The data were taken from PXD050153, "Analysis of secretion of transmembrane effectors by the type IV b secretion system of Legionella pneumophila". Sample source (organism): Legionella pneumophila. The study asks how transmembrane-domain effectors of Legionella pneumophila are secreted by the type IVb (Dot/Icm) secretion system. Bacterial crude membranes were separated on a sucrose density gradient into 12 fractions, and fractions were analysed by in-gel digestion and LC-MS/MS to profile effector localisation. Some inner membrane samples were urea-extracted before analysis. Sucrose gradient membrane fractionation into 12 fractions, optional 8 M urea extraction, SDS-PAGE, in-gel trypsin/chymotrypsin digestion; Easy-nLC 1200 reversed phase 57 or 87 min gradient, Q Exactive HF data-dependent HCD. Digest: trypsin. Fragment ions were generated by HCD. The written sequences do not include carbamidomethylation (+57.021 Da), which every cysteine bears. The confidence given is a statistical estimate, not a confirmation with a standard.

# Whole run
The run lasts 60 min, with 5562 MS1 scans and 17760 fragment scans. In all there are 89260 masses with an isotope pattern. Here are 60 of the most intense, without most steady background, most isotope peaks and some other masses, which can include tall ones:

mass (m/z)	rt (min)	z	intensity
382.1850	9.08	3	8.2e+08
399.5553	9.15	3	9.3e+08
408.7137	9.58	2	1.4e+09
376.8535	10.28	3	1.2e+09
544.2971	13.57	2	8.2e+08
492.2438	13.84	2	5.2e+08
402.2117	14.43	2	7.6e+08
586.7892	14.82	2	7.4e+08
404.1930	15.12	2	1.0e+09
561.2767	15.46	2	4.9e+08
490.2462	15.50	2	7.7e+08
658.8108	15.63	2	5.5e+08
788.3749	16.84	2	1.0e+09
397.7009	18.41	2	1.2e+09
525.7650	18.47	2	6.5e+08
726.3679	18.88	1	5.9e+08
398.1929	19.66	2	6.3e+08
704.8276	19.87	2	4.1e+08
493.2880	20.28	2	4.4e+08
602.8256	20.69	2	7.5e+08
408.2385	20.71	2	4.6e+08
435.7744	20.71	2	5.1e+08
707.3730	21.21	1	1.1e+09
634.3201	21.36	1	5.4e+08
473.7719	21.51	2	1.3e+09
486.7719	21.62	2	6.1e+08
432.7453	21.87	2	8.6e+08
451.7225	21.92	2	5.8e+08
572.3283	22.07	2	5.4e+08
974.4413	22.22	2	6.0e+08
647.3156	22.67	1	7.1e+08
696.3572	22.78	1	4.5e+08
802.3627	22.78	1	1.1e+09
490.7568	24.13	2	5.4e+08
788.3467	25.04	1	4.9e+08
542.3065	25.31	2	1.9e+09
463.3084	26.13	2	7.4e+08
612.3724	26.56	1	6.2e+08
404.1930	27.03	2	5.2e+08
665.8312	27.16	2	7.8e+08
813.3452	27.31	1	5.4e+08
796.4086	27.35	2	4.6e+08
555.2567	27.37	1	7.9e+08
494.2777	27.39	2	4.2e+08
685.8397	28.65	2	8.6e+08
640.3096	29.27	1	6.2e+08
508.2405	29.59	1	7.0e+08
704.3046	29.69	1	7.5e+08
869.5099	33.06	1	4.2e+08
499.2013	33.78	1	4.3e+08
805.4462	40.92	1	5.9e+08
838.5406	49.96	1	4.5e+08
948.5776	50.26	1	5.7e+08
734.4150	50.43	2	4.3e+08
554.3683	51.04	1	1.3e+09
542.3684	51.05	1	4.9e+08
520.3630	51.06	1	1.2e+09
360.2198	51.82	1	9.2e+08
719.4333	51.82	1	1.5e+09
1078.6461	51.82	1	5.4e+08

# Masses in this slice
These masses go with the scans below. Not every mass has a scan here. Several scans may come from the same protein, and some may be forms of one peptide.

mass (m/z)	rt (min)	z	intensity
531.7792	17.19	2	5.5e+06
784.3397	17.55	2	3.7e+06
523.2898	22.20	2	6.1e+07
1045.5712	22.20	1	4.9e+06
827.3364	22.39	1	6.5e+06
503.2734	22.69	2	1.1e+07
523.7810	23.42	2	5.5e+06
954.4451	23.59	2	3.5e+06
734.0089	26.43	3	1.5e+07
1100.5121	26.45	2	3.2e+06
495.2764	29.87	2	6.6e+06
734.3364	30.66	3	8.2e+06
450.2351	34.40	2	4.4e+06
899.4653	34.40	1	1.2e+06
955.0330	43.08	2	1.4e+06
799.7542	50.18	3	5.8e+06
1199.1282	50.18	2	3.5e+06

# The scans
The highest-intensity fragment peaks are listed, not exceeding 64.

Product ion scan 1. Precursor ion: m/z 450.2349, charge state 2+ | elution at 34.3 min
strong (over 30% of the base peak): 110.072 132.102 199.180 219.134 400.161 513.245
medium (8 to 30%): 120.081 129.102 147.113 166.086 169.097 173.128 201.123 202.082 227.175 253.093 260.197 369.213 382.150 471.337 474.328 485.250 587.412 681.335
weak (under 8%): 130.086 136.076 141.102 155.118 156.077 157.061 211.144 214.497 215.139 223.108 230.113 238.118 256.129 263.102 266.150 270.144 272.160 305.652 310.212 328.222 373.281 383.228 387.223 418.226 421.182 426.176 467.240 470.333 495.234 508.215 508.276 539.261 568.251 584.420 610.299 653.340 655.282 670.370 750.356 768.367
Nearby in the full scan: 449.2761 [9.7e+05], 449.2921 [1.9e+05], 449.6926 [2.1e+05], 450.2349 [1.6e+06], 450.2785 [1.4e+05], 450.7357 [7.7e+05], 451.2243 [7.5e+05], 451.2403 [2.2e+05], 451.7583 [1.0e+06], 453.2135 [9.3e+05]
Proposed sequence: HDFLPASL - confident, 99%
Ion assignments: 110.072 -> imm H, 120.081 -> imm F, 132.102 -> y1, 141.102 -> internal-PA-CO, 169.097 -> internal-PA, 201.123 -> y2-H2O, 211.144 -> internal-LP, 219.134 -> y2, 238.118 -> internal-PAS-H2O, 253.093 -> b2, 256.129 -> internal-PAS, 263.102 -> internal-DF, 272.160 -> y3-H2O, 305.652 -> b5++, 369.213 -> y4-H2O, 382.150 -> b3-H2O, 387.223 -> y4, 400.161 -> b3, 485.250 -> a4, 495.234 -> b4-H2O, 513.245 -> b4, 610.299 -> b5, 653.340 -> a6, 681.335 -> b6, 750.356 -> b7-H2O, 768.367 -> b7

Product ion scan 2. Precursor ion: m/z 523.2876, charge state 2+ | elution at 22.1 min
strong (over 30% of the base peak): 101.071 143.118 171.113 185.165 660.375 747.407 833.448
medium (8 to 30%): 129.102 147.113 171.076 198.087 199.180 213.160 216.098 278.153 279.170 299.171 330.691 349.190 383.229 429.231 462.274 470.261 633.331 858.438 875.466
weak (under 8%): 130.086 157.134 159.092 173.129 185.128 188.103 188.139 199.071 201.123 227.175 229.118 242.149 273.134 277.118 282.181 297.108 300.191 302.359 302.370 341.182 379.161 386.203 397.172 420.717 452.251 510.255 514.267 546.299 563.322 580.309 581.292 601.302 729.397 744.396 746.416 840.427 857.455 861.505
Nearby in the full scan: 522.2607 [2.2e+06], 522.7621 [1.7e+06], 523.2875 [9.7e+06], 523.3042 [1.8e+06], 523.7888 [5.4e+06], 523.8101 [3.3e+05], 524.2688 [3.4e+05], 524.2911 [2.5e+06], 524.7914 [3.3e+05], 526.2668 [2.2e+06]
Proposed sequence: GLQSPTLAMK - confident, 99%
Ion assignments: 101.071 -> imm Q, 129.102 -> y1-H2O, 130.086 -> y1-NH3, 143.118 -> a2, 147.113 -> y1, 157.134 -> internal-LA-CO, 171.113 -> b2, 185.128 -> internal-LA, 188.103 -> internal-QS-CO, 198.087 -> internal-QS-H2O, 216.098 -> internal-QS, 242.149 -> internal-LQ, 278.153 -> y2, 299.171 -> b3, 330.691 -> y6++, 349.190 -> y3, 383.229 -> internal-PTLA, 386.203 -> b4, 429.231 -> y8-H2O++, 462.274 -> y4, 514.267 -> internal-PTLAM, 546.299 -> y5-NH3, 563.322 -> y5, 660.375 -> y6, 729.397 -> y7-H2O, 747.407 -> y7, 857.455 -> y8-H2O, 858.438 -> y8-NH3, 875.466 -> y8
Probably co-isolated: IVSISSINGR, charge 2, m/z 523.30; its peaks: 213.160 -> b2, 300.191 -> b3, 633.331 -> y6, 746.416 -> y7, 833.448 -> y8

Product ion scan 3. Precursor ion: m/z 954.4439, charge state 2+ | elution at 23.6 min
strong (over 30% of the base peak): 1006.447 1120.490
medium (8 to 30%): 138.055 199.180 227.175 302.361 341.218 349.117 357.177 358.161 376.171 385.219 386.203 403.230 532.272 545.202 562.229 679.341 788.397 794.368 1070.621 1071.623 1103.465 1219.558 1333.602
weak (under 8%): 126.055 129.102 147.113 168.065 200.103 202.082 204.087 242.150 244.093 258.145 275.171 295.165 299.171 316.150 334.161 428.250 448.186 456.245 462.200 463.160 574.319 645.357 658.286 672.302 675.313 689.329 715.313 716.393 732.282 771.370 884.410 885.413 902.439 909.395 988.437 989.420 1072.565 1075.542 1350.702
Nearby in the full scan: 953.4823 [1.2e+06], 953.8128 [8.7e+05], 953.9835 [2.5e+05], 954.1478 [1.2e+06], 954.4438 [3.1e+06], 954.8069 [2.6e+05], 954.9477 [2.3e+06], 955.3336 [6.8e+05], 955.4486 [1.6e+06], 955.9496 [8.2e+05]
Proposed sequence: IINSM[+15.9949]NVNPDDFEQQK - confident, 99%
Ion assignments: 129.102 -> y1-H2O, 147.113 -> y1, 199.180 -> a2, 202.082 -> internal-NS, 227.175 -> b2, 258.145 -> y2-NH3, 275.171 -> y2, 341.218 -> b3, 349.117 -> internal-NSM[+15.9949], 385.219 -> y3-H2O, 386.203 -> y3-NH3, 403.230 -> y3, 428.250 -> b4, 448.186 -> internal-SM[+15.9949]NV, 462.200 -> internal-INSM[+15.9949], 463.160 -> internal-NSM[+15.9949]N, 532.272 -> y4, 672.302 -> b6-NH3, 679.341 -> y5, 689.329 -> b6, 732.282 -> internal-PDDFEQ, 771.370 -> b7-NH3, 788.397 -> b7, 794.368 -> y6, 885.413 -> b8-NH3, 902.439 -> b8, 909.395 -> y7, 988.437 -> y8-H2O, 989.420 -> y8-NH3, 1006.447 -> y8, 1103.465 -> y9-NH3, 1120.490 -> y9, 1219.558 -> y10, 1333.602 -> y11

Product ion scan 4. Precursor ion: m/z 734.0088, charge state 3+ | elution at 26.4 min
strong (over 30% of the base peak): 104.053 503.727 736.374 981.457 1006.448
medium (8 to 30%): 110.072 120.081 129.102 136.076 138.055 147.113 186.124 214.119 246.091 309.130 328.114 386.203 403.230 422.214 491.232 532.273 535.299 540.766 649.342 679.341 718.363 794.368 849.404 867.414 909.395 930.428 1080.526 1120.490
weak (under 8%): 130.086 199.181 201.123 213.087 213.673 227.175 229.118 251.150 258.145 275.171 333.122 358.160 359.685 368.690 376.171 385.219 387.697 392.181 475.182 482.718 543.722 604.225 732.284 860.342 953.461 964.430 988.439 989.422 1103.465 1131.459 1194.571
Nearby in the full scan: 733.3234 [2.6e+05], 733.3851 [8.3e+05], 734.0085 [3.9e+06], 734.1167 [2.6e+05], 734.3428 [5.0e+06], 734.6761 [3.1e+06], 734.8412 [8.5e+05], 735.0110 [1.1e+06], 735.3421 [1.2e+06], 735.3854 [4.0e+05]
Compared with scan 3, this peptide measures about 292.13 Da heavier. Shared peaks include scan 3's y2, y3, y4, y5, y6, y7, y8 and y9. Shifted by that mass: scan 3's b6 to 981.457 (b9 here), b7 to 1080.526 (b10 here), b8 to 1194.571 (b11 here).
Proposed sequence: NGHIINSMNVNPDDFEQQK - confident, 99%
Ion assignments: 104.053 -> imm M, 110.072 -> imm H, 120.081 -> imm F, 129.102 -> y1-H2O, 130.086 -> y1-NH3, 147.113 -> y1, 186.124 -> internal-NV-CO, 199.181 -> internal-II-CO, 213.087 -> internal-PD, 214.119 -> internal-NV, 227.175 -> internal-II, 246.091 -> internal-MN, 251.150 -> internal-HI, 258.145 -> y2-NH3, 275.171 -> y2, 309.130 -> b3, 328.114 -> internal-PDD, 333.122 -> internal-NSM, 359.685 -> b7-H2O++, 368.690 -> b7++, 385.219 -> y3-H2O, 386.203 -> y3-NH3, 403.230 -> y3, 422.214 -> b4, 475.182 -> internal-PDDF, 482.718 -> b9-NH3++, 491.232 -> b9++, 503.727 -> y8++, 532.273 -> y4, 535.299 -> b5, 540.766 -> b10++, 604.225 -> internal-PDDFE, 649.342 -> b6, 679.341 -> y5, 718.363 -> b7-H2O, 732.284 -> internal-PDDFEQ, 736.374 -> b7, 794.368 -> y6, 849.404 -> b8-H2O, 867.414 -> b8, 909.395 -> y7, 953.461 -> a9, 964.430 -> b9-NH3, 981.457 -> b9, 988.439 -> y8-H2O, 989.422 -> y8-NH3, 1006.448 -> y8, 1080.526 -> b10, 1103.465 -> y9-NH3, 1120.490 -> y9, 1194.571 -> b11

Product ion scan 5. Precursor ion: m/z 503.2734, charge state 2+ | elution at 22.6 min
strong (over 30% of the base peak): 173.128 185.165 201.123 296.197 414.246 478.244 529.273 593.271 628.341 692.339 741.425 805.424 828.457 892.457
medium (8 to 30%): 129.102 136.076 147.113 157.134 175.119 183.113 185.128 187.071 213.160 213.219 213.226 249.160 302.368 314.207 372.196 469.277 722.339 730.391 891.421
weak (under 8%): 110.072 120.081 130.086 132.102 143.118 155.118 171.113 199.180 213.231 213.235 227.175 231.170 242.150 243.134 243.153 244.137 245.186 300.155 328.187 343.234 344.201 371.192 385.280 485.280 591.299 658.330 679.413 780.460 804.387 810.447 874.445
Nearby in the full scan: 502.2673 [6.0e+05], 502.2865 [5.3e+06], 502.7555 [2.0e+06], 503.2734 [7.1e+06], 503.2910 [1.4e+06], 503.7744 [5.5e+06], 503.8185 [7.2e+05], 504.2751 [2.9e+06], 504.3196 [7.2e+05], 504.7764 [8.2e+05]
Proposed sequence: ISLVDGVM[+15.9949]R - confident, 99%
Ion assignments: 173.128 -> a2, 175.119 -> y1, 183.113 -> b2-H2O, 185.165 -> internal-LV-CO, 201.123 -> b2, 213.160 -> internal-LV, 296.197 -> b3-H2O, 314.207 -> b3, 328.187 -> internal-LVD, 371.192 -> internal-VDGV, 414.246 -> y4-CH4SO, 478.244 -> y4, 529.273 -> y5-CH4SO, 593.271 -> y5, 628.341 -> y6-CH4SO, 692.339 -> y6, 741.425 -> y7-CH4SO, 805.424 -> y7, 828.457 -> y8-CH4SO, 874.445 -> y8-H2O, 892.457 -> y8

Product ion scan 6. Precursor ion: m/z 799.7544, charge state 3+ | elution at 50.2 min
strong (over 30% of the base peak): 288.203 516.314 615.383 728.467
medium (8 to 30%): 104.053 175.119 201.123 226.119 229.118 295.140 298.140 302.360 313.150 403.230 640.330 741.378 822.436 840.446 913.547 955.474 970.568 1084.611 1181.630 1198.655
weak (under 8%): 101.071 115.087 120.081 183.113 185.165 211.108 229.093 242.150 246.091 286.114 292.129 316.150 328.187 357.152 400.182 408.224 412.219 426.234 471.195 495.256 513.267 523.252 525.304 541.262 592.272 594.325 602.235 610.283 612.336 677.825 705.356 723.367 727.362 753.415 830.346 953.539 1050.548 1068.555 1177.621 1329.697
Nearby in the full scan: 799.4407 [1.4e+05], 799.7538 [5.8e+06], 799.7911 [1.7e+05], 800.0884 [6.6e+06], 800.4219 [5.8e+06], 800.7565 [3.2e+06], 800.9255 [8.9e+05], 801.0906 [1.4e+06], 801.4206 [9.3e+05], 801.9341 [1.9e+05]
Proposed sequence: EVSPQSLVDLMNNGNAIVIDIR - confident, 99%
Ion assignments: 101.071 -> imm Q, 104.053 -> imm M, 175.119 -> y1, 201.123 -> a2, 211.108 -> b2-H2O, 226.119 -> internal-PQ, 229.093 -> internal-NN, 229.118 -> b2, 246.091 -> internal-MN, 286.114 -> internal-NNG, 288.203 -> y2, 295.140 -> internal-SPQ-H2O, 298.140 -> b3-H2O, 313.150 -> internal-SPQ, 316.150 -> b3, 328.187 -> internal-LVD, 357.152 -> internal-NGNA, 400.182 -> internal-SPQS, 403.230 -> y3, 412.219 -> internal-VSPQ, 426.234 -> internal-PQSL, 513.267 -> a5, 516.314 -> y4, 523.252 -> b5-H2O, 525.304 -> internal-PQSLV, 541.262 -> b5, 610.283 -> b6-H2O, 615.383 -> y5, 640.330 -> internal-PQSLVD, 723.367 -> b7-H2O, 728.467 -> y6, 741.378 -> b7, 822.436 -> b8-H2O, 840.446 -> b8, 913.547 -> y8, 953.539 -> y9-NH3, 955.474 -> b9, 970.568 -> y9, 1050.548 -> b10-H2O, 1068.555 -> b10, 1084.611 -> y10, 1181.630 -> y11-NH3, 1198.655 -> y11, 1329.697 -> y12

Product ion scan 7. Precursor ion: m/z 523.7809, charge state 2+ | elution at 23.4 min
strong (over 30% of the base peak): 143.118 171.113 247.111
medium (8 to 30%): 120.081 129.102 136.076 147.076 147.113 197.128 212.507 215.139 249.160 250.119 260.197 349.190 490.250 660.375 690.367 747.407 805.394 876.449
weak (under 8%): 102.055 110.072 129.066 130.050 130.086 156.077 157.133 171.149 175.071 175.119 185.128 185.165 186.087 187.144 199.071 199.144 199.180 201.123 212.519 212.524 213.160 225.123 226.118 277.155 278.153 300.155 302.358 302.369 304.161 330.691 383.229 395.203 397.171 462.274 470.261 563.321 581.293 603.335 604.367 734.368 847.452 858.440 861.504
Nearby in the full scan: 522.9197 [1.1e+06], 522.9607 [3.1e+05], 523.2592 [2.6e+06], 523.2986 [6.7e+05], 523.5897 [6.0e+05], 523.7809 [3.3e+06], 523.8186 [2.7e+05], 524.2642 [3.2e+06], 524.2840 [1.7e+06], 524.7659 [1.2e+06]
Compared with scan 2, this peptide measures about 0.99 Da heavier. The peaks in common include scan 2's y1, y2, y3, y4, y5, y6, y6++ and y7. Shifted by that mass: that scan's b3 to 300.155, y8 to 876.449.
Proposed sequence: GLQ[+0.9840]SPTLAMK - confident, 99%
Ion assignments: 129.102 -> y1-H2O, 130.086 -> y1-NH3, 143.118 -> a2, 147.113 -> y1, 171.113 -> b2, 278.153 -> y2, 300.155 -> b3, 330.691 -> y6++, 349.190 -> y3, 383.229 -> internal-PTLA, 462.274 -> y4, 563.321 -> y5, 660.375 -> y6, 747.407 -> y7, 858.440 -> y8-H2O, 876.449 -> y8

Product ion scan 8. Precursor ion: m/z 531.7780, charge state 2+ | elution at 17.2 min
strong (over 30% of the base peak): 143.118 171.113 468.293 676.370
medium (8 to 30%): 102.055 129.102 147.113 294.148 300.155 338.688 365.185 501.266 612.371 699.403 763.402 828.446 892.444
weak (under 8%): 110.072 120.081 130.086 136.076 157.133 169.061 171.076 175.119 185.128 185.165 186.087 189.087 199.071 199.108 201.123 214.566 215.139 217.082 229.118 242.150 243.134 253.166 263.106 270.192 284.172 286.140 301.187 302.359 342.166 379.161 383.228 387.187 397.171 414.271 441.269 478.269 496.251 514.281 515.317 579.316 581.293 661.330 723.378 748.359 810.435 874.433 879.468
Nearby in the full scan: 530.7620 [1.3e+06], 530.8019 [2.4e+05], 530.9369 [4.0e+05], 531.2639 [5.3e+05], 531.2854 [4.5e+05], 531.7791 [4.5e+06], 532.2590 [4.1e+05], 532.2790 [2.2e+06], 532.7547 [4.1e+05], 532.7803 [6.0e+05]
Relative to scan 7, the neutral mass is about 15.99 Da heavier. Shared peaks include that scan's b2, b3 and y1. Shifted by that mass: scan 7's y2 to 294.148, y3 to 365.185, y4 to 478.269, y5 to 579.316, y6 to 676.370.
Proposed sequence: GLQ[+0.9840]SPTLAM[+15.9949]K - confident, 99%
Ion assignments: 129.102 -> y1-H2O, 130.086 -> y1-NH3, 143.118 -> a2, 147.113 -> y1, 157.133 -> internal-LA-CO, 171.113 -> b2, 185.128 -> internal-LA, 189.087 -> internal-Q[+0.9840]S-CO, 199.071 -> internal-Q[+0.9840]S-H2O, 199.108 -> internal-PT, 215.139 -> internal-TL, 217.082 -> internal-Q[+0.9840]S, 243.134 -> internal-LQ[+0.9840], 286.140 -> internal-SPT, 294.148 -> y2, 300.155 -> b3, 301.187 -> y3-CH4SO, 338.688 -> y6++, 365.185 -> y3, 383.228 -> internal-PTLA, 387.187 -> b4, 414.271 -> y4-CH4SO, 478.269 -> y4, 515.317 -> y5-CH4SO, 579.316 -> y5, 612.371 -> y6-CH4SO, 676.370 -> y6, 699.403 -> y7-CH4SO, 763.402 -> y7, 828.446 -> y8-CH4SO, 874.433 -> y8-H2O, 892.444 -> y8

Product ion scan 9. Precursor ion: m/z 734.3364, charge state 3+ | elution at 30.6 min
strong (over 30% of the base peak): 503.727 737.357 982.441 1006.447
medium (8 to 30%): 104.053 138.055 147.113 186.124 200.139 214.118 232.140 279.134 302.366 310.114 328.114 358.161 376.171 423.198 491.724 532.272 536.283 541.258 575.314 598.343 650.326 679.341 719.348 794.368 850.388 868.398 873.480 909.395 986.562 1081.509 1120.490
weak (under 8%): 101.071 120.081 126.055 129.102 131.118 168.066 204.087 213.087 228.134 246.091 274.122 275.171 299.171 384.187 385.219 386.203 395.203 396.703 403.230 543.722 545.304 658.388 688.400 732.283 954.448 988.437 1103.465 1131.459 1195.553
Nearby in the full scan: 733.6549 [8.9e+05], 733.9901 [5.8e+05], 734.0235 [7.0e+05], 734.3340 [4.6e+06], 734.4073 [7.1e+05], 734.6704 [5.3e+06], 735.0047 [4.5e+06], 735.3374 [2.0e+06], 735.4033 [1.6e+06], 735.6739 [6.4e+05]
Relative to scan 4, this peptide measures about 0.98 Da heavier. The peaks in common include that scan's y3, y4, y5, y6, y7, y8, y8++ and y9. Shifted by that mass: that scan's b3 to 310.114, b4 to 423.198, b5 to 536.283, b6 to 650.326, b7 to 737.357.
Proposed sequence: N[+0.9840]GHIINSMNVNPDDFEQQK - confident, 98%
Ion assignments: 101.071 -> imm Q, 104.053 -> imm M, 120.081 -> imm F, 129.102 -> y1-H2O, 147.113 -> y1, 186.124 -> internal-NV-CO, 200.139 -> internal-IN-CO, 213.087 -> internal-PD, 214.118 -> internal-NV, 228.134 -> internal-IN, 246.091 -> internal-MN, 275.171 -> y2, 310.114 -> b3, 328.114 -> internal-PDD, 385.219 -> y3-H2O, 386.203 -> y3-NH3, 395.203 -> a4, 403.230 -> y3, 423.198 -> b4, 491.724 -> b9++, 503.727 -> y8++, 532.272 -> y4, 536.283 -> b5, 541.258 -> b10++, 650.326 -> b6, 679.341 -> y5, 719.348 -> b7-H2O, 732.283 -> internal-PDDFEQ, 737.357 -> b7, 794.368 -> y6, 850.388 -> b8-H2O, 868.398 -> b8, 909.395 -> y7, 954.448 -> a9, 982.441 -> b9, 988.437 -> y8-H2O, 1006.447 -> y8, 1081.509 -> b10, 1103.465 -> y9-NH3, 1120.490 -> y9, 1195.553 -> b11

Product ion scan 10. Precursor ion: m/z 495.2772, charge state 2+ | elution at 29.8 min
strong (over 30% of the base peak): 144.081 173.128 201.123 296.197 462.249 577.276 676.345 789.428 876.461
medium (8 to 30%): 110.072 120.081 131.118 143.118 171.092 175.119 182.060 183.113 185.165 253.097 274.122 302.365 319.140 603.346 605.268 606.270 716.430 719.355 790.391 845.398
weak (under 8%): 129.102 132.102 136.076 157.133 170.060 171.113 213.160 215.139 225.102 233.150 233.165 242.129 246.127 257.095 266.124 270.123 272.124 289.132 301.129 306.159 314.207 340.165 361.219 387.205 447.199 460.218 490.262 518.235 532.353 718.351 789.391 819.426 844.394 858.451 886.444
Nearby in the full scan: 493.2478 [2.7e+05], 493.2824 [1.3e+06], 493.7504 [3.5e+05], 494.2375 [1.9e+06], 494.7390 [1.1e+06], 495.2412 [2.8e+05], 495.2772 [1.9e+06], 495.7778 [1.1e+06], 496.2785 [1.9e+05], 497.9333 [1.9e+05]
Compared with scan 5, this peptide measures about 15.99 Da lighter. Recurring here: that scan's b2, b3 and y1. Shifted by that mass: that scan's y4 to 462.249, y5 to 577.276, y6 to 676.345, y7 to 789.428, y8 to 876.461.
Proposed sequence: ISLVDGVMR - confident, 99%
Ion assignments: 173.128 -> a2, 175.119 -> y1, 183.113 -> b2-H2O, 185.165 -> internal-LV-CO, 201.123 -> b2, 213.160 -> internal-LV, 272.124 -> internal-VDG, 289.132 -> y2-NH3, 296.197 -> b3-H2O, 306.159 -> y2, 314.207 -> b3, 462.249 -> y4, 577.276 -> y5, 676.345 -> y6, 789.428 -> y7, 858.451 -> y8-H2O, 876.461 -> y8

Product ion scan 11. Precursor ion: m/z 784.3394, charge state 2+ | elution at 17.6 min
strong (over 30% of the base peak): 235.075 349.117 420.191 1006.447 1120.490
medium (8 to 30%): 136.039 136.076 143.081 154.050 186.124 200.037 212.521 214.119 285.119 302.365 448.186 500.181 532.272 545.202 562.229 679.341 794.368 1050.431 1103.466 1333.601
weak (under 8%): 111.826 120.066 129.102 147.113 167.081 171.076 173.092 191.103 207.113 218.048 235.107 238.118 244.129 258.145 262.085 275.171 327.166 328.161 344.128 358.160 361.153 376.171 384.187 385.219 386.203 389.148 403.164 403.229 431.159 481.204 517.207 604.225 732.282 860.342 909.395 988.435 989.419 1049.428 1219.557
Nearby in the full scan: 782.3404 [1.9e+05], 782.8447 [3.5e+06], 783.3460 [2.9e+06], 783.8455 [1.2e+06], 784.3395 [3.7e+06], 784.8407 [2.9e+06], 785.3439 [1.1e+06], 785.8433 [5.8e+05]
Compared with scan 3, the neutral mass is about 340.21 Da lighter. The peaks in common include that scan's y4, y5, y6, y7, y8, y9, y10 and y11. Moved by the same mass: scan 3's b6 to 349.117 (b3 here), b7 to 448.186 (b4 here), b8 to 562.229 (b5 here).
Proposed sequence: SM[+15.9949]NVNPDDFEQQK - confident, 99%
Ion assignments: 129.102 -> y1-H2O, 147.113 -> y1, 171.076 -> b2-CH4SO, 186.124 -> internal-NV-CO, 214.119 -> internal-NV, 235.075 -> b2, 258.145 -> y2-NH3, 262.085 -> internal-M[+15.9949]N, 275.171 -> y2, 285.119 -> b3-CH4SO, 328.161 -> internal-NVN, 349.117 -> b3, 361.153 -> internal-M[+15.9949]NV, 384.187 -> b4-CH4SO, 385.219 -> y3-H2O, 386.203 -> y3-NH3, 403.229 -> y3, 420.191 -> a4, 431.159 -> b4-NH3, 448.186 -> b4, 532.272 -> y4, 545.202 -> b5-NH3, 562.229 -> b5, 604.225 -> internal-PDDFE, 679.341 -> y5, 732.282 -> internal-PDDFEQ, 794.368 -> y6, 909.395 -> y7, 988.435 -> y8-H2O, 989.419 -> y8-NH3, 1006.447 -> y8, 1103.466 -> y9-NH3, 1120.490 -> y9, 1219.557 -> y10, 1333.601 -> y11

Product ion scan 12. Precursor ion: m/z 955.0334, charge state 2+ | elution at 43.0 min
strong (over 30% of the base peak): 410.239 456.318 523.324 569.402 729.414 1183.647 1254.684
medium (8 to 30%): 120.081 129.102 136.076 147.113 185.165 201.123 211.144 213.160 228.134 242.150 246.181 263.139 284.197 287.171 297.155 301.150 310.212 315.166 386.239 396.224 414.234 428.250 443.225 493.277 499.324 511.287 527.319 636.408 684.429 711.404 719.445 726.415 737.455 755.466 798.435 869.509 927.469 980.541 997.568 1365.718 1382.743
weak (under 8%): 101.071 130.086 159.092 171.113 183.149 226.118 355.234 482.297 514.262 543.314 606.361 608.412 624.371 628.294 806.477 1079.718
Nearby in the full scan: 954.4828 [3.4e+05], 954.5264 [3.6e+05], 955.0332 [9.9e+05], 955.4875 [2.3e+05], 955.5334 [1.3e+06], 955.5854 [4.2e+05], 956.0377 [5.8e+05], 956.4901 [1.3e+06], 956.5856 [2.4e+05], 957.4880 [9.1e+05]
Proposed sequence: VLSGGIQAWQNADLPLVK - confident, 99%
Ion assignments: 101.071 -> imm Q, 129.102 -> y1-H2O, 130.086 -> y1-NH3, 147.113 -> y1, 159.092 -> imm W, 171.113 -> internal-GI, 183.149 -> internal-LP-CO, 185.165 -> a2, 201.123 -> internal-LS, 211.144 -> internal-LP, 213.160 -> b2, 228.134 -> internal-GGI, 242.150 -> internal-IQ, 246.181 -> y2, 310.212 -> internal-PLV, 315.166 -> internal-LSGG, 386.239 -> a5, 396.224 -> b5-H2O, 414.234 -> b5, 456.318 -> y4, 499.324 -> a6, 527.319 -> b6, 569.402 -> y5, 684.429 -> y6, 726.415 -> b8, 737.455 -> y7-H2O, 755.466 -> y7, 869.509 -> y8, 980.541 -> y9-NH3, 997.568 -> y9, 1183.647 -> y10, 1254.684 -> y11, 1365.718 -> y12-NH3, 1382.743 -> y12

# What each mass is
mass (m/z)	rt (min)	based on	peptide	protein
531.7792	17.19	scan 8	GLQ[+0.9840]SPTLAM[+15.9949]K	pspE
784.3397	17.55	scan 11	SM[+15.9949]NVNPDDFEQQK	pspE
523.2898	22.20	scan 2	GLQSPTLAMK	pspE
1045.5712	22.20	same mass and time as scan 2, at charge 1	GLQSPTLAMK	pspE
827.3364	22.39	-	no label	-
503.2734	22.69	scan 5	ISLVDGVM[+15.9949]R	Amino acid permease (A0AAN5R3H8)
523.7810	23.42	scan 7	GLQ[+0.9840]SPTLAMK	pspE
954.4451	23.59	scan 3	IINSM[+15.9949]NVNPDDFEQQK	pspE
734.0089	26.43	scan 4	NGHIINSMNVNPDDFEQQK	pspE
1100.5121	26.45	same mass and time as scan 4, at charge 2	NGHIINSMNVNPDDFEQQK	pspE
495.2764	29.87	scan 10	ISLVDGVMR	Amino acid permease (A0AAN5R3H8)
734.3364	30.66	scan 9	N[+0.9840]GHIINSMNVNPDDFEQQK	pspE
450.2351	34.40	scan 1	HDFLPASL	Amino acid permease (A0AAN5R3H8)
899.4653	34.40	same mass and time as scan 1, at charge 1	HDFLPASL	Amino acid permease (A0AAN5R3H8)
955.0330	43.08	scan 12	VLSGGIQAWQNADLPLVK	pspE
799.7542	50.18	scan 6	EVSPQSLVDLMNNGNAIVIDIR	pspE
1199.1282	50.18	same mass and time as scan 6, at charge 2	EVSPQSLVDLMNNGNAIVIDIR	pspE

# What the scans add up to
- Scans 1, 5 and 10: 2 peptides of Amino acid permease (I8Y58_000205, A0AAN5R3H8). These scans cover residues 260-268 and 315-322 of its 473 residues.
- Scans 2, 3, 4, 6, 7, 8, 9, 11 and 12: 6 peptides of Rhodanese sulfurtransferase like protein (pspE, A0A131MSK0). These scans cover residues 39-60, 67-85, 101-110 and 120-137 of its 139 residues.